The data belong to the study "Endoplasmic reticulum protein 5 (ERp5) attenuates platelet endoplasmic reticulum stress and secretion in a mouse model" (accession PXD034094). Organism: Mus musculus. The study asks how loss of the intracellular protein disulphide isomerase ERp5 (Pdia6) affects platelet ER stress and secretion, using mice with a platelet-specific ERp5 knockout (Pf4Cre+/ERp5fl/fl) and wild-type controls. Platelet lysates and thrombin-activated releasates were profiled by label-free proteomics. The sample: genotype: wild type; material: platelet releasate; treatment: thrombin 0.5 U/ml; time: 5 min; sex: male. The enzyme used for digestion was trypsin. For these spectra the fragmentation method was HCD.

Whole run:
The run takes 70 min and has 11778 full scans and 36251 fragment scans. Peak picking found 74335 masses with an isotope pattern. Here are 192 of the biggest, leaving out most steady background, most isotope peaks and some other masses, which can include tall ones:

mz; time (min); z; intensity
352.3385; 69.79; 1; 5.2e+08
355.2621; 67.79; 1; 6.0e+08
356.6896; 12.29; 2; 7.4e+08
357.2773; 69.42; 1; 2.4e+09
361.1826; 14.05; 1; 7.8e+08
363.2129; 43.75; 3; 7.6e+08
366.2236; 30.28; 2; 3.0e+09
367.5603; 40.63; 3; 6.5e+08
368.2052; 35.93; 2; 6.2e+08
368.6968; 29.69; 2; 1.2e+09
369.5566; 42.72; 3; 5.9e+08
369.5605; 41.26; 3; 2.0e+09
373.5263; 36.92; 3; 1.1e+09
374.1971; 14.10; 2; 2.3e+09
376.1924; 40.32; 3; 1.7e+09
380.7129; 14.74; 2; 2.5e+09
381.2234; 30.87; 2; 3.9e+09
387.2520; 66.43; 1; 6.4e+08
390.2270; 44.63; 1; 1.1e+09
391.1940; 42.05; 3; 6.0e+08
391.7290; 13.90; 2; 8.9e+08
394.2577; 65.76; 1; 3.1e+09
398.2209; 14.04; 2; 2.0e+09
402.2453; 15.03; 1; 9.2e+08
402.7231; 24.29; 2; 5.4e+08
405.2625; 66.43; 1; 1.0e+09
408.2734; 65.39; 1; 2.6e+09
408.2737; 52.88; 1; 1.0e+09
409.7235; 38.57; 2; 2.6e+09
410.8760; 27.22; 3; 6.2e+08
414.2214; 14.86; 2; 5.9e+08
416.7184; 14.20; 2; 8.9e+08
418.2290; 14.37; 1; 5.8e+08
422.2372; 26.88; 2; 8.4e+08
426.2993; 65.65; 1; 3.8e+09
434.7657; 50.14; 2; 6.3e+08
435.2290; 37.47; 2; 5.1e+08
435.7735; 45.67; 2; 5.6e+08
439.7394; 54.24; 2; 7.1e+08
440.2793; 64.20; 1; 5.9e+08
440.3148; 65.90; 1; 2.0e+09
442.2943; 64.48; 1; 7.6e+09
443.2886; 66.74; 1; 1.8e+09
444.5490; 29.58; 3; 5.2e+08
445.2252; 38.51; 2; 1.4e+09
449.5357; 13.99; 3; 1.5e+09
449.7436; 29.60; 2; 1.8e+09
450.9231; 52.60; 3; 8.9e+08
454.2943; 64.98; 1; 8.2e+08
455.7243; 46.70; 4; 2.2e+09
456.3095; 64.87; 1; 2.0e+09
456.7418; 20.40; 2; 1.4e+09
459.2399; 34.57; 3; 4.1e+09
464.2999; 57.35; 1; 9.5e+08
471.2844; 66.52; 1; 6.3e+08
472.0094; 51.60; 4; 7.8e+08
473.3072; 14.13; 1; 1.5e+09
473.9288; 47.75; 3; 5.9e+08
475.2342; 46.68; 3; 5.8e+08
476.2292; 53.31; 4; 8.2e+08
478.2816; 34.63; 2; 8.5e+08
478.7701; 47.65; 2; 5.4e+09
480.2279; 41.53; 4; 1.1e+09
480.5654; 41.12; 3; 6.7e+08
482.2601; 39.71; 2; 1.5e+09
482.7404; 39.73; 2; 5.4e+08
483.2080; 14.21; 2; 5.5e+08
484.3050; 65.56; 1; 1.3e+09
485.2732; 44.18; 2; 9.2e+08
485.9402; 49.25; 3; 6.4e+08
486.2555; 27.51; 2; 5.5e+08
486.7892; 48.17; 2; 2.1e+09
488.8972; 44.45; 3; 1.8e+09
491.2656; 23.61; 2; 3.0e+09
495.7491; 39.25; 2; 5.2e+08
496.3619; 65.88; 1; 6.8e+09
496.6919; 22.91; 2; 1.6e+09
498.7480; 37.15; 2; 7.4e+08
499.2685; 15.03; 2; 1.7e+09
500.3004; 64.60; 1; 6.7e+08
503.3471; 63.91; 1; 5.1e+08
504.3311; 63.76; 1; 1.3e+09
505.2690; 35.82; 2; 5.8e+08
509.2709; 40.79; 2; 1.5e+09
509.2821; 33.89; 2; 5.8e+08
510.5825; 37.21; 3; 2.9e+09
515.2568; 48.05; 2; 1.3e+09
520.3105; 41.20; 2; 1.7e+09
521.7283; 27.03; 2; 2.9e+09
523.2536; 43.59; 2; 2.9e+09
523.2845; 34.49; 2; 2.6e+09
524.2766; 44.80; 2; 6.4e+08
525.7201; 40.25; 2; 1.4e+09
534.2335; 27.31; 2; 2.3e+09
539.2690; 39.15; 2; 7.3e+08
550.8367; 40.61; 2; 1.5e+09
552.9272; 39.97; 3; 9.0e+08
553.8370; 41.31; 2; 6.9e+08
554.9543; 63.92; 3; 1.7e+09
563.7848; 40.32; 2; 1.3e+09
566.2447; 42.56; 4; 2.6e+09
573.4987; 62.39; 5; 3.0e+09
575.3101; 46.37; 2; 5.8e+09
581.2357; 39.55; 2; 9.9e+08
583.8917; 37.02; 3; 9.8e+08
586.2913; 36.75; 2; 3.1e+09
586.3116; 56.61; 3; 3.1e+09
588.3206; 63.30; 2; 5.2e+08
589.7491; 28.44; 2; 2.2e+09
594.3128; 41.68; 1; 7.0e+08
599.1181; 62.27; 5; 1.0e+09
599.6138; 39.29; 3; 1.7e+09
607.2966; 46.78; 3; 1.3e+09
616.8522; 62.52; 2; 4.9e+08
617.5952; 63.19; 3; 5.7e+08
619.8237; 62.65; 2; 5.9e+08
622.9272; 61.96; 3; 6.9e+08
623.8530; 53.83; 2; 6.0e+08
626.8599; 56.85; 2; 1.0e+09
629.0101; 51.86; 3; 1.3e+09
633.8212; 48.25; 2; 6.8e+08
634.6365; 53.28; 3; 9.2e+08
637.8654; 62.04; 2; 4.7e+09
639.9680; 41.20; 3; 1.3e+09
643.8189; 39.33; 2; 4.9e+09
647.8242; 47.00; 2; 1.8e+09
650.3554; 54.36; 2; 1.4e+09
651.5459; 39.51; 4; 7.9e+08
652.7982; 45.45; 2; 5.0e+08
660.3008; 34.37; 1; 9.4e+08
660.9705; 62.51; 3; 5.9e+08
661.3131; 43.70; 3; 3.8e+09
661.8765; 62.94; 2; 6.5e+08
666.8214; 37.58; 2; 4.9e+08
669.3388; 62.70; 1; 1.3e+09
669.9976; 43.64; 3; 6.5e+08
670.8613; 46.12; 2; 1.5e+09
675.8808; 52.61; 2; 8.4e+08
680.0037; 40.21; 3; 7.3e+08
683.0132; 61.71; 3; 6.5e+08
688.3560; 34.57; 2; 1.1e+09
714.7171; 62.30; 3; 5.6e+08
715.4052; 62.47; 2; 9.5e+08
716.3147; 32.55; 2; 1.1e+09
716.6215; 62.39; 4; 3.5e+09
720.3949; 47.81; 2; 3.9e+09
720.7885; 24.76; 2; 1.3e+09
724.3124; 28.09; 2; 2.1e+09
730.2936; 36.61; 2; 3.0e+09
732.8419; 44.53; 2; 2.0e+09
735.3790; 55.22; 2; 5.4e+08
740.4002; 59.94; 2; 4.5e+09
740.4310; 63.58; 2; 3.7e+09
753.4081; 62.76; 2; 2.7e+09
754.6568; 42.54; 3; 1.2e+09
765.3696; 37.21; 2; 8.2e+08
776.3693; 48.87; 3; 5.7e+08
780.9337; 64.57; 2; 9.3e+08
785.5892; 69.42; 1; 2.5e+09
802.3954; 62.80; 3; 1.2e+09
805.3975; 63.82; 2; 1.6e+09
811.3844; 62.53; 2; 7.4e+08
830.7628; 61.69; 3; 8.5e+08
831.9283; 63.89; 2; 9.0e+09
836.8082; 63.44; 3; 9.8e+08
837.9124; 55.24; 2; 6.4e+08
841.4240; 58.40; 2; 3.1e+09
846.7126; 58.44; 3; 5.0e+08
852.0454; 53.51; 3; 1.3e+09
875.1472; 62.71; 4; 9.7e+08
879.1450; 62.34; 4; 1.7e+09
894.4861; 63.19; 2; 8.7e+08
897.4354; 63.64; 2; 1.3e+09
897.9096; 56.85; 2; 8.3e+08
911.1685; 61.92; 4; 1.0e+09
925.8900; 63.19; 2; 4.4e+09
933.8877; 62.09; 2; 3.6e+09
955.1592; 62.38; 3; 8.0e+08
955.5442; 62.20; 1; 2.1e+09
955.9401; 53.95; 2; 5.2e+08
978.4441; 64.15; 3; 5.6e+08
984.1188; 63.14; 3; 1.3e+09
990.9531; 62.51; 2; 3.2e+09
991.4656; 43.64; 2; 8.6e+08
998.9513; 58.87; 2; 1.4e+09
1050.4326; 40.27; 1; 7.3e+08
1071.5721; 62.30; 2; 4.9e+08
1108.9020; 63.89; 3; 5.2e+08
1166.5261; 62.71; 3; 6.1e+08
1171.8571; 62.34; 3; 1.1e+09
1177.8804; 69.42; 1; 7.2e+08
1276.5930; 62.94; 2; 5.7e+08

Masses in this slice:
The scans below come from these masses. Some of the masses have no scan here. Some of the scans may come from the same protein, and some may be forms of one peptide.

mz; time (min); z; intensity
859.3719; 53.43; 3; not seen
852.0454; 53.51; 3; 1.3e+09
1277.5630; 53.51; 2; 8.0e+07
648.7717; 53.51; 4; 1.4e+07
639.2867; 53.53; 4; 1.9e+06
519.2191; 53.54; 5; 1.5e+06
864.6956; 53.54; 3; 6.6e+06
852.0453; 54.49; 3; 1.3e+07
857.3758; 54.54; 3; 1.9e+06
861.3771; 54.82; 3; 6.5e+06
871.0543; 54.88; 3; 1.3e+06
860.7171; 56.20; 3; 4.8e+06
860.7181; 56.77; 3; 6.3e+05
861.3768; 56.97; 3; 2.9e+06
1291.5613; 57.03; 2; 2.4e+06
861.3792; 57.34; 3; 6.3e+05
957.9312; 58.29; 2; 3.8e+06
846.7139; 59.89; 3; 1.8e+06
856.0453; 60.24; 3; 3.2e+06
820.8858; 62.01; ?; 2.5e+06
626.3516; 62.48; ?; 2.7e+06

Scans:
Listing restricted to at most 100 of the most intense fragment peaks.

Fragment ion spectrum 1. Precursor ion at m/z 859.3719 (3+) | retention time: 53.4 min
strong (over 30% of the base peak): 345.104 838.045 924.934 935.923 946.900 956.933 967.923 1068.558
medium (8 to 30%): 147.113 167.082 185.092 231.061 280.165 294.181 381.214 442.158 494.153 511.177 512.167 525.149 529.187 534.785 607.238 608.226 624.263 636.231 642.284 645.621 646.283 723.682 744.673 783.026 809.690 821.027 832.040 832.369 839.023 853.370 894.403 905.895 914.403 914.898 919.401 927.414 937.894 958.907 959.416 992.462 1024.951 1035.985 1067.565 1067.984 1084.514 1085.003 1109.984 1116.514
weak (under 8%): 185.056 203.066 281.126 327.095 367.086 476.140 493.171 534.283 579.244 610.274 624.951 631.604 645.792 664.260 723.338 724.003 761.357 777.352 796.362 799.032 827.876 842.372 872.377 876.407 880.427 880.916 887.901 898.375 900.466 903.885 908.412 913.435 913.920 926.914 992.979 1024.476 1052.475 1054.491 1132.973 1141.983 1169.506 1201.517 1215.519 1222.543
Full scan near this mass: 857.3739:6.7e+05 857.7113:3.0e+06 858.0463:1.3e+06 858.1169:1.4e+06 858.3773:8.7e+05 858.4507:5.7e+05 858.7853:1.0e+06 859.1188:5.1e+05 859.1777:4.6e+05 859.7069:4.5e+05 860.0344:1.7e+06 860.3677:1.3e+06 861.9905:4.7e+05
Suggested sequence: no peptide assigned

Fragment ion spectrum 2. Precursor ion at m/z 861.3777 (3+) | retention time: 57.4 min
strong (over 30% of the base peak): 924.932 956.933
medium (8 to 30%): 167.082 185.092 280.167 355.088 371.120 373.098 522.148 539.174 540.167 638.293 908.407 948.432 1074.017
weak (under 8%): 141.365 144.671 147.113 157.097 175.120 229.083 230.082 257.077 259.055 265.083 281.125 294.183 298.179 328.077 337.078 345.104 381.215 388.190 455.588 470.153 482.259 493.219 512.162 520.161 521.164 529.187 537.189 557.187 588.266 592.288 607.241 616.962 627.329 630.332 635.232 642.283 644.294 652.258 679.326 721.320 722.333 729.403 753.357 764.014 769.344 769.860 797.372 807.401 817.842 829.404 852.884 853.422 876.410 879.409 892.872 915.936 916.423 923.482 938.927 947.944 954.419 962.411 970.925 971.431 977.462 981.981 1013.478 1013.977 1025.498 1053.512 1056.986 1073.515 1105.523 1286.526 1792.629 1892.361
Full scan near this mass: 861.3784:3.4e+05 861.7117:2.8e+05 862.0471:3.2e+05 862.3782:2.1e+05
Suggested sequence: [Formyl]-DDNPSLPPFERPEAEAM[Oxidation]C[Carbamidomethyl]TSFK, probability 0.85
Protein: Albumin (Alb, P07724)
Ion assignments:
y1: 147.113
int PS-CO: 157.097
int PS-H2O: 167.082
int PS: 185.092
b2: 259.055
int PSL-H2O: 280.167
y2: 294.183
int PSL: 298.179
a3: 345.104
b3-H2O: 355.088
b3: 373.098
y3: 381.215
b4: 470.153
y4: 482.259
a5: 529.187
b5-H2O: 539.174
b5-NH3: 540.167
b5: 557.187
int PPFER: 627.329
y5: 642.283
b6-H2O: 652.258
b14++: 797.372
b15-H2O++: 852.884
y15-CH4SO++: 876.410
y15++: 908.407
y16-CH4SO++: 924.932
y16-H2O++: 947.944
y16-NH3++: 948.432
y16++: 956.933
b17-NH3++: 962.411
b17++: 970.925
b17++ 13C: 971.431
y17++: 1013.478
y17++ 13C: 1013.977
y18++: 1056.986
y19-CH4SO++: 1073.515
y19++: 1105.523
y11: 1286.526

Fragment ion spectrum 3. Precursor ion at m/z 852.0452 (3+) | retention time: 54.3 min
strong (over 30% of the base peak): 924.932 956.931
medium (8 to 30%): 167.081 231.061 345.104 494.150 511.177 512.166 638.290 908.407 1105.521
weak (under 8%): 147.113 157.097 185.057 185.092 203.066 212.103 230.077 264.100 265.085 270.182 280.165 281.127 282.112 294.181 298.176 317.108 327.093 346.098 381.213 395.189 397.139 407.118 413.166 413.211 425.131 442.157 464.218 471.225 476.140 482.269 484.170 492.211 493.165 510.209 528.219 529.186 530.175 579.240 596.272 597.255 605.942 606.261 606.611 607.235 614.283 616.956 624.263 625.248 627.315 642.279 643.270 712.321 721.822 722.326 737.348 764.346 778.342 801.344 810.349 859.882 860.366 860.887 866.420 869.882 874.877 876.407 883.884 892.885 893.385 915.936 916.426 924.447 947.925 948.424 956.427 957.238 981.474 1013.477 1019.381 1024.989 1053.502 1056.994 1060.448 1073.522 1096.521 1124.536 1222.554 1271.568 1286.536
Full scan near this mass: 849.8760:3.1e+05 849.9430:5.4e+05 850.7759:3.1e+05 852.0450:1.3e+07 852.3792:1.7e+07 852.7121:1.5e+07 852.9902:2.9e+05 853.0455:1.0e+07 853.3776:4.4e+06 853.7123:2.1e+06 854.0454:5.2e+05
Relative to scan 2, the neutral mass is about 28.00 Da lighter. The peaks in common include that scan's y2, y3, y4, y11, y15++, y17++, y18++ and y19++. Shifted by that mass, divided by the ion's charge: scan 2's b2 to 231.061, b3 to 345.104, b4 to 442.157, b5 to 529.186, b17++ to 956.931.
Suggested sequence: DDNPSLPPFERPEAEAM[Oxidation]C[Carbamidomethyl]TSFK, probability 0.99
Protein: Albumin (Alb, P07724)
Ion assignments:
y1: 147.113
int PS-CO: 157.097
int PS-H2O: 167.081
int PS: 185.092
a2: 203.066
int NP: 212.103
int DN: 230.077
b2: 231.061
int PSL-H2O: 280.165
y2: 294.181
int PSL: 298.176
a3: 317.108
b3-H2O: 327.093
b3: 345.104
y3: 381.213
b4-NH3: 425.131
b4: 442.157
int PPFE: 471.225
y4: 482.269
b5-H2O: 511.177
b5-NH3: 512.166
b5: 529.186
a6: 614.283
b6-H2O: 624.263
b6-NH3: 625.248
b6: 642.279
y12++: 721.822
y12++ 13C: 722.326
y19+++: 737.348
y14++: 859.882
y7: 860.366
y15-CH4SO++: 876.407
y15++: 908.407
b17-H2O++: 947.925
b17-NH3++: 948.424
b17++: 956.931
y17-CH4SO++: 981.474
y17++: 1013.477
y18-CH4SO++: 1024.989
y18++: 1056.994
y9: 1060.448
y19-CH4SO++: 1073.522
y19-H2O++: 1096.521
y19++: 1105.521
y11: 1286.536

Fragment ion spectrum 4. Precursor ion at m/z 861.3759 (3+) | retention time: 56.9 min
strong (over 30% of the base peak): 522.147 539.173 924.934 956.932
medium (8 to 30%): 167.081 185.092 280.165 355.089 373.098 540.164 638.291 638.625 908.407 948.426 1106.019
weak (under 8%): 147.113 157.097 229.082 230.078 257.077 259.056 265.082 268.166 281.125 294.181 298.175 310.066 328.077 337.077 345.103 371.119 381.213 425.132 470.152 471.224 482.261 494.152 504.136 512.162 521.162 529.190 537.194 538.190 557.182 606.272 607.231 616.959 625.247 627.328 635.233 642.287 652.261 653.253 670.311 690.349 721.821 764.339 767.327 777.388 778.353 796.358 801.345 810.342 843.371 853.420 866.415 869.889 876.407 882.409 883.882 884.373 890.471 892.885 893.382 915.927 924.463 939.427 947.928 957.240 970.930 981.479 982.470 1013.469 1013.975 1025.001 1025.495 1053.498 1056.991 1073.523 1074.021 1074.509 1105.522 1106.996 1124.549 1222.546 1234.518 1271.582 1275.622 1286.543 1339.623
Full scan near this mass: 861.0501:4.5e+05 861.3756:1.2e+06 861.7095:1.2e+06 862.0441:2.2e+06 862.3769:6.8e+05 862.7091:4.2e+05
Same precursor as scan 2 and at about the same time. Shared peaks include scan 2's y4, y5, y11, y15++, y16++, y17++, y18++ and y19++.
Suggested sequence: [Formyl]-DDNPSLPPFERPEAEAM[Oxidation]C[Carbamidomethyl]TSFK, probability 0.80
Protein: Albumin (Alb, P07724), if the peptide is right
Ion assignments:
y1: 147.113
int PS-CO: 157.097
int PS-H2O: 167.081
int PS: 185.092
int DN: 230.078
b2: 259.056
int PSL-H2O: 280.165
y2: 294.181
int PSL: 298.175
a3: 345.103
b3-H2O: 355.089
b3: 373.098
y3: 381.213
b4: 470.152
int PPFE: 471.224
y4: 482.261
a5: 529.190
b5-H2O: 539.173
b5-NH3: 540.164
b5: 557.182
int PPFER: 627.328
y5: 642.287
b6-H2O: 652.261
y12++: 721.821
b7: 767.327
y15-CH4SO++: 876.407
y15++: 908.407
y16-CH4SO++: 924.934
y16-H2O++: 947.928
y16-NH3++: 948.426
y16++: 956.932
b17++: 970.930
y17-CH4SO++: 981.479
y17++: 1013.469
y17++ 13C: 1013.975
y18++: 1056.991
y19-CH4SO++: 1073.523
y19-CH4SO++ 13C: 1074.021
y19++: 1105.522
y19++ 13C: 1106.019
y11-CH4SO: 1222.546
y11: 1286.543

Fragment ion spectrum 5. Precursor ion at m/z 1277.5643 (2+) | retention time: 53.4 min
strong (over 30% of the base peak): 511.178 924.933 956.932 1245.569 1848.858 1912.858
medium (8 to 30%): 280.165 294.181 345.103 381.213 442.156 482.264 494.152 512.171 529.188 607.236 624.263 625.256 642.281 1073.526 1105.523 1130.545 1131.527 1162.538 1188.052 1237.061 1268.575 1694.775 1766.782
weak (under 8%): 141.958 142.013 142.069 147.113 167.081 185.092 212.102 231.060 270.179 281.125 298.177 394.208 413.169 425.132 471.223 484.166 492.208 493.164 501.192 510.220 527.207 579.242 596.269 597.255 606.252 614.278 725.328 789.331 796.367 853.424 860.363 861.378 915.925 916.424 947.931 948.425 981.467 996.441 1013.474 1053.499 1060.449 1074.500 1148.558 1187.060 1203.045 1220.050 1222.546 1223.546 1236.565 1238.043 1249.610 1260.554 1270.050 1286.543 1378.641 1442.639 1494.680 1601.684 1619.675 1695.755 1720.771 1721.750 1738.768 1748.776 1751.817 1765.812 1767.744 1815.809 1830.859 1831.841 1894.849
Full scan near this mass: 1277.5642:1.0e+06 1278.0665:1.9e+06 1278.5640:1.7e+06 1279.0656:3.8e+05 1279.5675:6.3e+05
The same neutral mass as scan 3, in a different charge state. Shared peaks include scan 3's y2, y3, y4, y7, y9, y11, y17++ and y19++.
Suggested sequence: DDNPSLPPFERPEAEAM[Oxidation]C[Carbamidomethyl]TSFK, probability 0.99
Protein: Albumin (Alb, P07724)
Ion assignments:
y1: 147.113
int PS-H2O: 167.081
int PS: 185.092
int NP: 212.102
b2: 231.060
int PSL-H2O: 280.165
y2: 294.181
int PSL: 298.177
b3: 345.103
y3: 381.213
b4-NH3: 425.132
b4: 442.156
int PPFE: 471.223
y4: 482.264
a5: 501.192
b5-H2O: 511.178
b5-NH3: 512.171
b5: 529.188
a6: 614.278
b6-H2O: 624.263
b6-NH3: 625.256
b6: 642.281
y6-CH4SO: 725.328
y6: 789.331
y7-CH4SO: 796.367
y7: 860.363
b17-H2O++: 947.931
b17-NH3++: 948.425
b17++: 956.932
y9-CH4SO: 996.441
y17++: 1013.474
y9: 1060.449
y19++: 1105.523
y20-CH4SO++: 1130.545
y20++: 1162.538
y21-CH4SO++: 1188.052
y21++: 1220.050
y11-CH4SO: 1222.546
y11-CH4SO 13C: 1223.546
parent-CH4SO++: 1245.569
b11: 1268.575
y11: 1286.543
y12-CH4SO: 1378.641
y12: 1442.639
b13: 1494.680
b15: 1694.775
b16-NH3: 1748.776
y15-CH4SO: 1751.817
b16: 1765.812
y15: 1815.809
y16-CH4SO: 1848.858
b17-H2O: 1894.849
b17: 1912.858

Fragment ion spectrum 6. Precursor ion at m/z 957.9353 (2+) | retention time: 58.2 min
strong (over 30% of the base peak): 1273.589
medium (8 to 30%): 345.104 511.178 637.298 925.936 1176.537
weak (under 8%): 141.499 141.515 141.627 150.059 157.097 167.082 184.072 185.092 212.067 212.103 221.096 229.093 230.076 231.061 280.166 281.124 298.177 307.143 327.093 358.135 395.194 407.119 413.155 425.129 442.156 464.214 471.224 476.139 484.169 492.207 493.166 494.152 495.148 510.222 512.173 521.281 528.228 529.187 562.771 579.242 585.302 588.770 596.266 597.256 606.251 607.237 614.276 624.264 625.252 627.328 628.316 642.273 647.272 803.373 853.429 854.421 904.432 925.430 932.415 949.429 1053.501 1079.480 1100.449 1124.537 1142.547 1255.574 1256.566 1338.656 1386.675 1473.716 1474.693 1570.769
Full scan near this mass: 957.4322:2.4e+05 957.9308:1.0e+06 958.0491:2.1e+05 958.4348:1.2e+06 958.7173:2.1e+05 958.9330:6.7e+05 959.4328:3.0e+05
Relative to scan 3, the neutral mass is about 639.26 Da lighter. Shared peaks include that scan's b2, b3, b4, b5 and b6. Moved by the same mass, divided by the ion's charge: that scan's y11 to 647.272 (y6 here), y15++ to 588.770 (y10++ here).
Suggested sequence: DDNPSLPPFERPEAEAM, probability 0.90
Protein: Albumin (Alb, P07724)
Ion assignments:
y1: 150.059
int PS-CO: 157.097
int PS-H2O: 167.082
int PS: 185.092
int NP: 212.103
y2: 221.096
int DN: 230.076
b2: 231.061
int PSL-H2O: 280.166
int PSL: 298.177
b3-H2O: 327.093
b3: 345.104
b4-NH3: 425.129
b4: 442.156
int PPFE: 471.224
b5-H2O: 511.178
b5: 529.187
y10++: 588.770
a6: 614.276
b6-H2O: 624.264
b6-NH3: 625.252
int PPFER: 627.328
y11++: 637.298
b6: 642.273
y6: 647.272
y7: 803.373
y8: 932.415
y9: 1079.480
y10: 1176.537
y11-H2O: 1255.574
y11-NH3: 1256.566
y11: 1273.589
y12: 1386.675
y13: 1473.716
y14: 1570.769

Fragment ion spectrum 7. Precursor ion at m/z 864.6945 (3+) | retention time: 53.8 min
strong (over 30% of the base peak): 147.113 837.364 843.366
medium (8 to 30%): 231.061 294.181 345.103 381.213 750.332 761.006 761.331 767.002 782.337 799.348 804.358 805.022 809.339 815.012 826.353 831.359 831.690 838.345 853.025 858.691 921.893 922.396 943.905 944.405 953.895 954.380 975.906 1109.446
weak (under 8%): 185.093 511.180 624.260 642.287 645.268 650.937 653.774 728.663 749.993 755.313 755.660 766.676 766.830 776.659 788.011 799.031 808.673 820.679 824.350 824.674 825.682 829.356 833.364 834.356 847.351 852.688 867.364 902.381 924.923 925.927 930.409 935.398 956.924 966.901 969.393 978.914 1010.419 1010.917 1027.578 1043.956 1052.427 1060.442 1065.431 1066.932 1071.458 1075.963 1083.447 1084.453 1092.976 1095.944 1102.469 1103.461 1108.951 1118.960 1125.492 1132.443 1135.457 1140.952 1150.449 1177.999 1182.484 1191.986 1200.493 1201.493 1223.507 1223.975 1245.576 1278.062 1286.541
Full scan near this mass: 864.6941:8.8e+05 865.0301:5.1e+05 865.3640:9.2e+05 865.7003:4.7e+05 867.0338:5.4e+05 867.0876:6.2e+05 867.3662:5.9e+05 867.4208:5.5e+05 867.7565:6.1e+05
Against scan 5, the neutral mass is about 37.95 Da heavier. Recurring here: scan 5's b2, b3, y1, y2, y3, y9 and y11. Moved by the same mass, divided by the ion's charge: scan 5's b17++ to 975.906.
Suggested sequence: DDNPSLPPFERPEAEAM[Oxidation]C[Carbamidomethyl]TSFK plus a calcium ion in place of two protons (+37.947 Da), site not determined, probability 0.90
Protein: Albumin (Alb, P07724)
Ion assignments:
y1: 147.113
b2: 231.061
y2: 294.181
b3: 345.103
y3: 381.213
b5-H2O: 511.180
b6-H2O: 624.260
y5: 642.287
b11-NH3++: 645.268
b11++: 653.774
y19+++: 749.993
y19+++ 13C: 750.332
b13++: 766.830
y20+++: 788.011
y21+++: 826.353
parent-CH4SO+++: 843.366
parent-H2O+++: 858.691
b16++: 902.381
b17-H2O++: 966.901
b17++: 975.906
y9: 1060.442
y18++: 1075.963
y10-CH4SO: 1125.492
b20-H2O++: 1140.952
b10: 1150.449
y11: 1286.541

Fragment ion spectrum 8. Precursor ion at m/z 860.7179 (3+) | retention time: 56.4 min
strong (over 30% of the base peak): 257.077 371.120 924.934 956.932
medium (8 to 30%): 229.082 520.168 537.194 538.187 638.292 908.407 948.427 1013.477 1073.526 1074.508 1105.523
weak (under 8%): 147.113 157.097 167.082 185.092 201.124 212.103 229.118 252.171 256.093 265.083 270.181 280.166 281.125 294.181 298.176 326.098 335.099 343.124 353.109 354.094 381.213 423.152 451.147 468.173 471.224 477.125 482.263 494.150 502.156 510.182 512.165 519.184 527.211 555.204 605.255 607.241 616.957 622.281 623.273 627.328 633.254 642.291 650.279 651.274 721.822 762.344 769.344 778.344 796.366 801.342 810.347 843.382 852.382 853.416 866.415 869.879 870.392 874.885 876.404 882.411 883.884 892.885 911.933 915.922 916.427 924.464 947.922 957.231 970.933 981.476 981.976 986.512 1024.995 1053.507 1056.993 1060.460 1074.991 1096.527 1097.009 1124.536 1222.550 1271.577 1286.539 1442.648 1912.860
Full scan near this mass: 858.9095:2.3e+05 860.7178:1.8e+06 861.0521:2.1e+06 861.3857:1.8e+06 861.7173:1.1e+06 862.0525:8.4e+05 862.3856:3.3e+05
Against scan 5, the neutral mass is about 26.02 Da heavier. Shared peaks include scan 5's y1, y2, y3, y4, y11, y12, y17++ and y19++. Moved by the same mass: scan 5's b2 to 257.077, b3 to 371.120, b4 to 468.173, b5 to 555.204.
Suggested sequence: [Delta:H(2)C(2)]-DDNPSLPPFERPEAEAM[Oxidation]C[Carbamidomethyl]TSFK, probability 0.85
Protein: Albumin (Alb, P07724)
Ion assignments:
y1: 147.113
int PS-CO: 157.097
int PS-H2O: 167.082
int PS: 185.092
int SL: 201.124
int NP: 212.103
a2: 229.082
b2: 257.077
int PSL-H2O: 280.166
y2: 294.181
int PSL: 298.176
a3: 343.124
b3-H2O: 353.109
b3-NH3: 354.094
b3: 371.120
y3: 381.213
b4-NH3: 451.147
b4: 468.173
int PPFE: 471.224
y4: 482.263
a5: 527.211
b5-H2O: 537.194
b5: 555.204
int PPFER: 627.328
y5: 642.291
b6-H2O: 650.279
y12++: 721.822
b14++: 796.366
b15-NH3++: 852.382
y15-CH4SO++: 876.404
y15++: 908.407
y16-CH4SO++: 924.934
y16-H2O++: 947.922
y16-NH3++: 948.427
y16++: 956.932
y17-CH4SO++: 981.476
y17-CH4SO++ 13C: 981.976
y17++: 1013.477
y18-CH4SO++: 1024.995
y18++: 1056.993
y19-NH3++: 1097.009
y19++: 1105.523
y11: 1286.539
y12: 1442.648
y16: 1912.860

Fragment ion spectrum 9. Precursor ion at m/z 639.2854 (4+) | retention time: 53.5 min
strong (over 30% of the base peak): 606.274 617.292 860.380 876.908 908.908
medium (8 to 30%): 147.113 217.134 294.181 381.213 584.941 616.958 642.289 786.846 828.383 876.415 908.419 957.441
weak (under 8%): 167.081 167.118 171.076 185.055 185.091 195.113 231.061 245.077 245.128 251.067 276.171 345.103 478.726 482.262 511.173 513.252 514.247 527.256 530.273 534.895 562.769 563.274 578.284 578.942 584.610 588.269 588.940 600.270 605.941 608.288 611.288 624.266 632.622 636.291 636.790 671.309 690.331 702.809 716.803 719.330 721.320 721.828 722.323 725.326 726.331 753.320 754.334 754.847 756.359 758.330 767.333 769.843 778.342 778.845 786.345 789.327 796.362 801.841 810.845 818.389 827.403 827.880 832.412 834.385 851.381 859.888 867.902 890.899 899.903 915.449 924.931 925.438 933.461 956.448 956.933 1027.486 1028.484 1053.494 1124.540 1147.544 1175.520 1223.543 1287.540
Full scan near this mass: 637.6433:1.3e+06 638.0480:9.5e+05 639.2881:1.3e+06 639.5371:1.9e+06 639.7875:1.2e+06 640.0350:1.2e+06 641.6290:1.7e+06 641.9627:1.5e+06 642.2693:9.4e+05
Same neutral mass as scan 3, at another charge. Recurring here: that scan's b17++, y1, y2, y3, y4, y12++, y14++ and y15++.
Suggested sequence: DDNPSLPPFERPEAEAM[Oxidation]C[Carbamidomethyl]TSFK, probability 0.99
Protein: Albumin (Alb, P07724)
Ion assignments:
y1: 147.113
b2: 231.061
y2-H2O: 276.171
y2: 294.181
b3: 345.103
y3: 381.213
y4: 482.262
b5-H2O: 511.173
y15+++: 605.941
b6-H2O: 624.266
y5: 642.289
b7-H2O: 721.320
y12++: 721.828
y6-CH4SO: 725.326
y13++: 786.345
y6: 789.327
y7-CH4SO: 796.362
y14-CH4SO++: 827.880
y14++: 859.888
y15-NH3++: 899.903
y15++: 908.419
b17++: 956.933
b17++ 13C: 957.441

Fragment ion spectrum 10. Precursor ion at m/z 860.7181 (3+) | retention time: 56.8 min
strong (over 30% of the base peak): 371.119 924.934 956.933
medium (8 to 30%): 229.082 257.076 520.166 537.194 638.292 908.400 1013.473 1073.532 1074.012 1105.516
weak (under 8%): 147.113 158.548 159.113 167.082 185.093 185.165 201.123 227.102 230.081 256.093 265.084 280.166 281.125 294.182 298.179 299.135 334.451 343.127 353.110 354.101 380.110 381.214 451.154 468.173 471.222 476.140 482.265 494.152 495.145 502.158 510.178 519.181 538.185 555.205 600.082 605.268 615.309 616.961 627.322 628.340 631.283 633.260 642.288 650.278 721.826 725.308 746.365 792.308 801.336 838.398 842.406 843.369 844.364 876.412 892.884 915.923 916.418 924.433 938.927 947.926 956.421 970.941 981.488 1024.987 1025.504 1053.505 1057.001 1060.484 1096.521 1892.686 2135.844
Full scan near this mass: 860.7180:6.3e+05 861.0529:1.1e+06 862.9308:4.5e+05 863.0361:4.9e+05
Same precursor as scan 8 and at about the same time. Shared peaks include scan 8's y4, y5, y12++, y15++, y16++, y17++, y18++ and y19++.
Suggested sequence: [Delta:H(2)C(2)]-DDNPSLPPFERPEAEAM[Oxidation]C[Carbamidomethyl]TSFK, probability 0.60; or [Delta:H(2)C(2)]-DDNPSLPPFERP[Oxidation]EAEAMC[Carbamidomethyl]TSFK, probability 0.25
Protein: Albumin (Alb, P07724), if the peptide is right
Ion assignments for the leading candidate:
y1: 147.113
int PS-H2O: 167.082
int PS: 185.093
int SL: 201.123
int PE: 227.102
a2: 229.082
b2: 257.076
int PSL-H2O: 280.166
int NPS-H2O: 281.125
y2: 294.182
int PSL: 298.179
int NPS: 299.135
a3: 343.127
b3-H2O: 353.110
b3: 371.119
y3: 381.214
b4: 468.173
int PPFE: 471.222
y4: 482.265
b5-H2O: 537.194
b5-NH3: 538.185
b5: 555.205
int PPFER: 627.322
y5: 642.288
b6-H2O: 650.278
y12++: 721.826
y15-CH4SO++: 876.412
y15++: 908.400
y16-CH4SO++: 924.934
y16-H2O++: 947.926
y16++: 956.933
y17++: 1013.473
y18-CH4SO++: 1024.987
y18++: 1057.001
y19-H2O++: 1096.521
y19++: 1105.516

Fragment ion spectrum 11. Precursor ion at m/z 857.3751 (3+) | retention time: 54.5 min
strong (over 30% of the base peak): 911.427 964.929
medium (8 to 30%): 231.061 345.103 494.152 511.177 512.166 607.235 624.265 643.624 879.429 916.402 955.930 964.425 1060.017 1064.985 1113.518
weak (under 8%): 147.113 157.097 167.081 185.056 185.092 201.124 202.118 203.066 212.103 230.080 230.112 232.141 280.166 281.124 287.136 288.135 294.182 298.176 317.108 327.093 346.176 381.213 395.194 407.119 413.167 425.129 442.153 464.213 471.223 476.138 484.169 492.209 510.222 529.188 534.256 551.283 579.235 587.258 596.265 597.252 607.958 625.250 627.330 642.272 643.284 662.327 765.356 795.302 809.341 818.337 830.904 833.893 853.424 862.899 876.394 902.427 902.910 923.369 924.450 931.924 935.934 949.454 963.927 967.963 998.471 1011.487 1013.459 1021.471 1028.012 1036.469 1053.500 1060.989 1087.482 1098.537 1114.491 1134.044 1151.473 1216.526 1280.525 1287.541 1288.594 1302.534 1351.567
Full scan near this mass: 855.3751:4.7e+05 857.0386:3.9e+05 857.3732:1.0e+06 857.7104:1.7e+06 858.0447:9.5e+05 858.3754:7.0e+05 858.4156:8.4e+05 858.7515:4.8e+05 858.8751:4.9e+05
Compared with scan 5, the neutral mass is about 15.99 Da heavier. Recurring here: that scan's b2, b3, b4, b5, b6, y1, y2 and y3. Shifted by that mass, divided by the ion's charge: scan 5's y11 to 1302.534, y17++ to 1021.471, y19++ to 1113.518.
Suggested sequence: DDNPSLPPFERPEAEAM[Dioxidation]C[Carbamidomethyl]TSFK, probability 0.85
Protein: Albumin (Alb, P07724)
Ion assignments:
y1: 147.113
a2: 203.066
b2: 231.061
int PSL-H2O: 280.166
y2: 294.182
int PSL: 298.176
a3: 317.108
b3-H2O: 327.093
b3: 345.103
y3: 381.213
b4-NH3: 425.129
b4: 442.153
int PPFE: 471.223
b5-H2O: 511.177
b5-NH3: 512.166
b5: 529.188
b6-H2O: 624.265
b6-NH3: 625.250
b6: 642.272
y15++: 916.402
y17++: 1021.471
y18++: 1064.985
y19++: 1113.518
y11: 1302.534

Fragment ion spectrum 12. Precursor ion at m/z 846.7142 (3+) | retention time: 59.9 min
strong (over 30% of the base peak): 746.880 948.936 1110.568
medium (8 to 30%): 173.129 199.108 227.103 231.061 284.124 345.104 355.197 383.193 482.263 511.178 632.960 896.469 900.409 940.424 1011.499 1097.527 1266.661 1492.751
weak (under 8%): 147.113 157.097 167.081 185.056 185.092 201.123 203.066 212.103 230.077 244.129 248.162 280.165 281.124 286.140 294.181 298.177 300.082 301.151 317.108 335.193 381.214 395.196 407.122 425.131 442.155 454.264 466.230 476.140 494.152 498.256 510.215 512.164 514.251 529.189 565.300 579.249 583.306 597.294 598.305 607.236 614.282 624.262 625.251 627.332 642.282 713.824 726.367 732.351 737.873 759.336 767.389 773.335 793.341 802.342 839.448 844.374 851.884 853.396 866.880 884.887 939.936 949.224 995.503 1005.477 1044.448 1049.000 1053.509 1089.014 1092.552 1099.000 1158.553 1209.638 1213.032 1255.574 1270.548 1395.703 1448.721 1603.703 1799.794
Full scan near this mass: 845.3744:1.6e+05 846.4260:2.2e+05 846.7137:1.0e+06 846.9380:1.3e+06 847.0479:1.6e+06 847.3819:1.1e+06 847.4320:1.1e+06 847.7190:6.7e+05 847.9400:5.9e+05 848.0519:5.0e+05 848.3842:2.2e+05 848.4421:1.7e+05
Compared with scan 9, this peptide measures about 15.99 Da lighter. Recurring here: scan 9's b2, b3, y1, y2, y3 and y4. Moved by the same mass, divided by the ion's charge: scan 9's b17++ to 948.936, y6 to 773.335, y12++ to 713.824, y14++ to 851.884, y15++ to 900.409.
Suggested sequence: DDNPSLPPFERPEAEAMC[Carbamidomethyl]TSFK, probability 0.99
Protein: Albumin (Alb, P07724)
Ion assignments:
y1: 147.113
a2: 203.066
b2: 231.061
y2: 294.181
a3: 317.108
b3: 345.104
y3: 381.214
b4-NH3: 425.131
b4: 442.155
y4: 482.263
b5-H2O: 511.178
b5-NH3: 512.164
b5: 529.189
a6: 614.282
b6-H2O: 624.262
b6-NH3: 625.251
b6: 642.282
y12++: 713.824
y6: 773.335
y7: 844.374
y14++: 851.884
y15++: 900.409
b17-H2O++: 939.936
b17-NH3++: 940.424
b17++: 948.936
y17++: 1005.477
y9: 1044.448
y18++: 1049.000
y19-NH3++: 1089.014
y19++: 1097.527
y11: 1270.548
y15: 1799.794
Probable co-eluting peptide: SLPEGVVDGIEVYSTK, charge 2, m/z 846.94; its peaks: b2 201.123, y2 248.162, b3 298.177, y3 335.193, y4 498.256, b6 583.306, y6 726.367, y7 839.448, y8 896.469, y9 1011.499, y10 1110.568, y11 1209.638, y12 1266.661, y13 1395.703, y14 1492.751

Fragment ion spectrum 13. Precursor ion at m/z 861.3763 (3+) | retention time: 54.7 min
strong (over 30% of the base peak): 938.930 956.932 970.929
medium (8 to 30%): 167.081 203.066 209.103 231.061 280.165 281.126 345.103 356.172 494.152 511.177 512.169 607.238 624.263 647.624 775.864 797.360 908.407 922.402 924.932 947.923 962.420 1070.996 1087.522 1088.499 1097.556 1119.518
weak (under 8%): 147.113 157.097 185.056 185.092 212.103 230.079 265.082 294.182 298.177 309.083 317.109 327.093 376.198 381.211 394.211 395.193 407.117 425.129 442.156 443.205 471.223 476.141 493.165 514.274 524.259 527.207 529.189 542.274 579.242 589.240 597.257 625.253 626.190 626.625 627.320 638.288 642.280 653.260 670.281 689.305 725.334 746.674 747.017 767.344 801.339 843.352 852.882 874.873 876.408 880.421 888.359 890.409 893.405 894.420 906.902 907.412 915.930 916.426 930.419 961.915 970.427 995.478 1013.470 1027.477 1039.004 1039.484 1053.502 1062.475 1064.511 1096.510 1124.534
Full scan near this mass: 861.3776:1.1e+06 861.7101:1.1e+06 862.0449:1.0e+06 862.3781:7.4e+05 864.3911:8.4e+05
The same precursor as scan 2, but 3 min earlier. A modification may sit on another residue here, which would move the fragments between the two sites. Recurring here: scan 2's y1, y2 and y3.
Suggested sequence: DDNPSLPPFERPEAEAM[Oxidation]C[Carbamidomethyl]T[Formyl]SFK, probability 0.75; or DDNPSLPPFERPEAEAM[Oxidation]C[Carbamidomethyl]TS[Formyl]FK, probability 0.15
Protein: Albumin (Alb, P07724)
Ion assignments for the leading candidate:
y1: 147.113
int PS-CO: 157.097
int PS-H2O: 167.081
int PS: 185.092
a2: 203.066
int NP: 212.103
int DN: 230.079
b2: 231.061
int PSL-H2O: 280.165
y2: 294.182
int PSL: 298.177
a3: 317.109
b3-H2O: 327.093
b3: 345.103
y3: 381.211
b4-NH3: 425.129
b4: 442.156
int PPFE: 471.223
b5-H2O: 511.177
b5-NH3: 512.169
b5: 529.189
b6-H2O: 624.263
b6-NH3: 625.253
int PPFER: 627.320
b6: 642.280
y5-NH3: 653.260
y5: 670.281
y19+++: 746.674
y7: 888.359
y15-CH4SO++: 890.409
y15++: 922.402
y16-CH4SO++: 938.930
b17-H2O++: 947.923
b17++: 956.932
y16-H2O++: 961.915
y16-NH3++: 962.420
y16++: 970.929
y17-CH4SO++: 995.478
y17++: 1027.477
y18-NH3++: 1062.475
y18++: 1070.996
y19-CH4SO++: 1087.522
y19++: 1119.518

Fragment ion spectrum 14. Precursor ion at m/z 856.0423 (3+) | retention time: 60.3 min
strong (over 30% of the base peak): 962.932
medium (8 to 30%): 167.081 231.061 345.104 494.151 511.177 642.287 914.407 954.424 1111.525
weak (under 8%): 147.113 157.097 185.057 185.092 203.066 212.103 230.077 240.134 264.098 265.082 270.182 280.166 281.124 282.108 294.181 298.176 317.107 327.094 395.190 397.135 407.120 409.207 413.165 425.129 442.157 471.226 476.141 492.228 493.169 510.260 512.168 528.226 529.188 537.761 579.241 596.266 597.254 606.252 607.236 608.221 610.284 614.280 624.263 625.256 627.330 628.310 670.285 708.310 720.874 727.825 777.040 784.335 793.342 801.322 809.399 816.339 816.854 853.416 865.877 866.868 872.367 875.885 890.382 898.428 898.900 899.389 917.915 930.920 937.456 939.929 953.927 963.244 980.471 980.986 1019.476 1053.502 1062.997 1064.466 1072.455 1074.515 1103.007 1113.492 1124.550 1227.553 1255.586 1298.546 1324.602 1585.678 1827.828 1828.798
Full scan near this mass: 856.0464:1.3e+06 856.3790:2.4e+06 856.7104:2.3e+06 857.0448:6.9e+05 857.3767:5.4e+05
Relative to scan 12, this peptide measures about 27.98 Da heavier. Recurring here: scan 12's b2, b3, b4, b5, y1 and y2. Moved by the same mass: that scan's y3 to 409.207, y4 to 510.260, y6 to 801.322, y7 to 872.367, y9 to 1072.455.
Suggested sequence: DDNPSLPPFERPEAEAMC[Carbamidomethyl]TS[Formyl]FK, probability 0.85; or DDNPSLPPFERPEAEAMC[Carbamidomethyl]T[Formyl]SFK, probability 0.05
Protein: Albumin (Alb, P07724)
Ion assignments for the leading candidate:
y1: 147.113
int PS-CO: 157.097
int PS-H2O: 167.081
int PS: 185.092
a2: 203.066
int NP: 212.103
int DN: 230.077
b2: 231.061
int PSL-H2O: 280.166
y2: 294.181
int PSL: 298.176
a3: 317.107
b3-H2O: 327.094
b3: 345.104
y3: 409.207
b4-NH3: 425.129
b4: 442.157
int PPFE: 471.226
y4: 510.260
b5-H2O: 511.177
b5-NH3: 512.168
b5: 529.188
b6-H2O: 624.263
b6-NH3: 625.256
int PPFER: 627.330
y5: 670.285
y12++: 727.825
y6: 801.322
y14++: 865.877
y7: 872.367
y15++: 914.407
b17-H2O++: 939.929
y16-H2O++: 953.927
y16-NH3++: 954.424
y16++: 962.932
y17++: 1019.476
y18++: 1062.997
y9: 1072.455
y19-NH3++: 1103.007
y19++: 1111.525
y11: 1298.546
y15: 1827.828

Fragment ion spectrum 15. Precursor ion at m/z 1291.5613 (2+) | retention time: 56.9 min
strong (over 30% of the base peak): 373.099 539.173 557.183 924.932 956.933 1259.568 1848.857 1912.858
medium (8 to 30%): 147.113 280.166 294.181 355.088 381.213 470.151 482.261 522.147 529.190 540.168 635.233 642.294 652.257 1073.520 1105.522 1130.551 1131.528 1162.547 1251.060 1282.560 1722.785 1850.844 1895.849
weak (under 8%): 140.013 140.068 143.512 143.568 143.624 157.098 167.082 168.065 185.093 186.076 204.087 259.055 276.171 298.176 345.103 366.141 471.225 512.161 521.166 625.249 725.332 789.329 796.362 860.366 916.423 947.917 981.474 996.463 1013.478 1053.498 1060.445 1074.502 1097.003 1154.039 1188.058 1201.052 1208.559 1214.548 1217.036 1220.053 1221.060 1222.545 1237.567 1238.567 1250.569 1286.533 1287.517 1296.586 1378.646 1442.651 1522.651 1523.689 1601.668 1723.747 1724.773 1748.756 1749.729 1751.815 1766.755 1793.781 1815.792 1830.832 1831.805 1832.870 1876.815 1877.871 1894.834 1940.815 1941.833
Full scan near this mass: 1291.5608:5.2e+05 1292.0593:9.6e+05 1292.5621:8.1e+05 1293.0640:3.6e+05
Same neutral mass as scan 2, in a different charge state and at about the same time. Recurring here: scan 2's y2, y3, y4, y5, y11, y16++, y17++ and y19++.
Suggested sequence: [Formyl]-DDNPSLPPFERPEAEAM[Oxidation]C[Carbamidomethyl]TSFK, probability 0.90
Protein: Albumin (Alb, P07724)
Ion assignments:
y1: 147.113
int PS-CO: 157.098
int PS-H2O: 167.082
int PS: 185.093
b2: 259.055
y2-H2O: 276.171
int PSL-H2O: 280.166
y2: 294.181
int PSL: 298.176
a3: 345.103
b3-H2O: 355.088
b3: 373.099
y3: 381.213
b4: 470.151
int PPFE: 471.225
y4: 482.261
a5: 529.190
b5-H2O: 539.173
b5: 557.183
y5: 642.294
b6-H2O: 652.257
y6-CH4SO: 725.332
y6: 789.329
y7-CH4SO: 796.362
y7: 860.366
y16-CH4SO++: 924.932
y16-H2O++: 947.917
y16++: 956.933
y17-CH4SO++: 981.474
y17++: 1013.478
y9: 1060.445
y19-CH4SO++: 1073.520
y19-NH3++: 1097.003
y19++: 1105.522
y20-NH3++: 1154.039
y20++: 1162.547
y21-CH4SO++: 1188.058
y21++: 1220.053
y11-CH4SO: 1222.545
parent-CH4SO++: 1259.568
parent-H2O++: 1282.560
y11: 1286.533
b11: 1296.586
y12-CH4SO: 1378.646
y12: 1442.651
b15: 1722.785
y15-CH4SO: 1751.815
b16: 1793.781
y15: 1815.792
y16-CH4SO: 1848.857
y16-H2O: 1894.834
y16-NH3: 1895.849
y16: 1912.858
b17: 1940.815
b17 13C: 1941.833

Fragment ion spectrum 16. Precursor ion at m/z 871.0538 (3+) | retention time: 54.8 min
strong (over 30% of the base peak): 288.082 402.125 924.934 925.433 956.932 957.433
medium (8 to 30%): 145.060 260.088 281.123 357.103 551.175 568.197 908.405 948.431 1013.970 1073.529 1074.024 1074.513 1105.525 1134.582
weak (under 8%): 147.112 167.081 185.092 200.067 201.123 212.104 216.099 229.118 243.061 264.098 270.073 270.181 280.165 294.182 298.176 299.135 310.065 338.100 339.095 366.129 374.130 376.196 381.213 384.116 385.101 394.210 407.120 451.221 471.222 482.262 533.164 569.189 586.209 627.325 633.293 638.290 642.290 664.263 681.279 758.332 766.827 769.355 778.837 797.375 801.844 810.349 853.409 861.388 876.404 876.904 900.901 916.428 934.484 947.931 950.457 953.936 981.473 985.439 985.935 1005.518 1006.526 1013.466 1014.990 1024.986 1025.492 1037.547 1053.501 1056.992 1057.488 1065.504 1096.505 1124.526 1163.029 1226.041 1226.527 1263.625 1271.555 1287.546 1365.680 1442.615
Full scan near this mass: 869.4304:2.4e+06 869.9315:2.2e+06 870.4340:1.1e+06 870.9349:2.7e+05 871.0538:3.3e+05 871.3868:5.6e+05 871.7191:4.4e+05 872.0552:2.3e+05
Suggested sequence: [Carbamidomethyl]-DDNPSLPPFERPEAEAM[Oxidation]C[Carbamidomethyl]TSFK, probability 0.45; or DD[Carbamidomethyl]NPSLPPFERPEAEAM[Oxidation]C[Carbamidomethyl]TSFK, probability 0.15; or D[Carbamidomethyl]DNPSLPPFERPEAEAM[Oxidation]C[Carbamidomethyl]TSFK, probability 0.15
Protein: Albumin (Alb, P07724), if the peptide is right
Ion assignments for the leading candidate:
a1: 145.060
y1: 147.112
a2: 260.088
b2-H2O: 270.073
int PSL-H2O: 280.165
int NPS-H2O: 281.123
b2: 288.082
y2: 294.182
int PSL: 298.176
int NPS: 299.135
a3: 374.130
y3: 381.213
b3-H2O: 384.116
b3-NH3: 385.101
b3: 402.125
int PPFE: 471.222
y4: 482.262
b5-H2O: 568.197
b5-NH3: 569.189
b5: 586.209
int PPFER: 627.325
y5: 642.290
b6-H2O: 681.279
b15++: 876.404
b15++ 13C: 876.904
y15++: 908.405
y16-CH4SO++: 924.934
y16-CH4SO++ 13C: 925.433
y16-H2O++: 947.931
y16-NH3++: 948.431
y16++: 956.932
y16++ 13C: 957.433
y17-CH4SO++: 981.473
b17++: 985.439
b17++ 13C: 985.935
y17++: 1013.466
y17++ 13C: 1013.970
y18-CH4SO++: 1024.986
y18-CH4SO++ 13C: 1025.492
y18++: 1056.992
y18++ 13C: 1057.488
y19-H2O++: 1096.505
y19++: 1105.525

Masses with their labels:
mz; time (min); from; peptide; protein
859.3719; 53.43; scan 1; no label; -
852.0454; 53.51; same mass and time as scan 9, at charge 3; DDNPSLPPFERPEAEAM[Oxidation]C[Carbamidomethyl]TSFK; Alb
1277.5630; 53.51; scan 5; DDNPSLPPFERPEAEAM[Oxidation]C[Carbamidomethyl]TSFK; Alb
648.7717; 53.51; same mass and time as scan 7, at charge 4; DDNPSLPPFERPEAEAM[Oxidation]C[Carbamidomethyl]TSFK + a calcium ion in place of two protons (+37.947 Da) (site open); Alb
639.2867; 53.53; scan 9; DDNPSLPPFERPEAEAM[Oxidation]C[Carbamidomethyl]TSFK; Alb
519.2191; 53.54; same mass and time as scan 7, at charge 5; DDNPSLPPFERPEAEAM[Oxidation]C[Carbamidomethyl]TSFK with a calcium ion in place of two protons (+37.947 Da) (unlocalised); Alb
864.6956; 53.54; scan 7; DDNPSLPPFERPEAEAM[Oxidation]C[Carbamidomethyl]TSFK and a calcium ion in place of two protons (+37.947 Da), position not fixed by the fragments; Alb
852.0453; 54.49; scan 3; DDNPSLPPFERPEAEAM[Oxidation]C[Carbamidomethyl]TSFK; Alb
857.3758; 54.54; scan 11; DDNPSLPPFERPEAEAM[Dioxidation]C[Carbamidomethyl]TSFK; Alb
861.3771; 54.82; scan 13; DDNPSLPPFERPEAEAM[Oxidation]C[Carbamidomethyl]T[Formyl]SFK (site uncertain); Alb
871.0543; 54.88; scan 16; [Carbamidomethyl]-DDNPSLPPFERPEAEAM[Oxidation]C[Carbamidomethyl]TSFK (only a guess); Alb, if the peptide is right
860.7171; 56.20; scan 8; [Delta:H(2)C(2)]-DDNPSLPPFERPEAEAM[Oxidation]C[Carbamidomethyl]TSFK; Alb
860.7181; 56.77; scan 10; [Delta:H(2)C(2)]-DDNPSLPPFERPEAEAM[Oxidation]C[Carbamidomethyl]TSFK (uncertain); Alb, if the peptide is right
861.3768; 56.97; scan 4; [Formyl]-DDNPSLPPFERPEAEAM[Oxidation]C[Carbamidomethyl]TSFK (uncertain); Alb, if the peptide is right
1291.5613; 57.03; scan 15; [Formyl]-DDNPSLPPFERPEAEAM[Oxidation]C[Carbamidomethyl]TSFK; Alb
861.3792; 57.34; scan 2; [Formyl]-DDNPSLPPFERPEAEAM[Oxidation]C[Carbamidomethyl]TSFK; Alb
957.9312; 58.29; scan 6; DDNPSLPPFERPEAEAM; Alb
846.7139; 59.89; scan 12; DDNPSLPPFERPEAEAMC[Carbamidomethyl]TSFK; Alb
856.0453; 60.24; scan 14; DDNPSLPPFERPEAEAMC[Carbamidomethyl]TS[Formyl]FK (site uncertain); Alb
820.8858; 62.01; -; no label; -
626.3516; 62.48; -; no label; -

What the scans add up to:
- Scans 2, 3, 5, 6, 7, 8, 9, 11, 12, 13, 14 and 15: 2 peptides of Albumin (Alb, P07724). These scans cover residues 131-152 of its 608 residues. Scans 4, 10 and 16 may belong here too.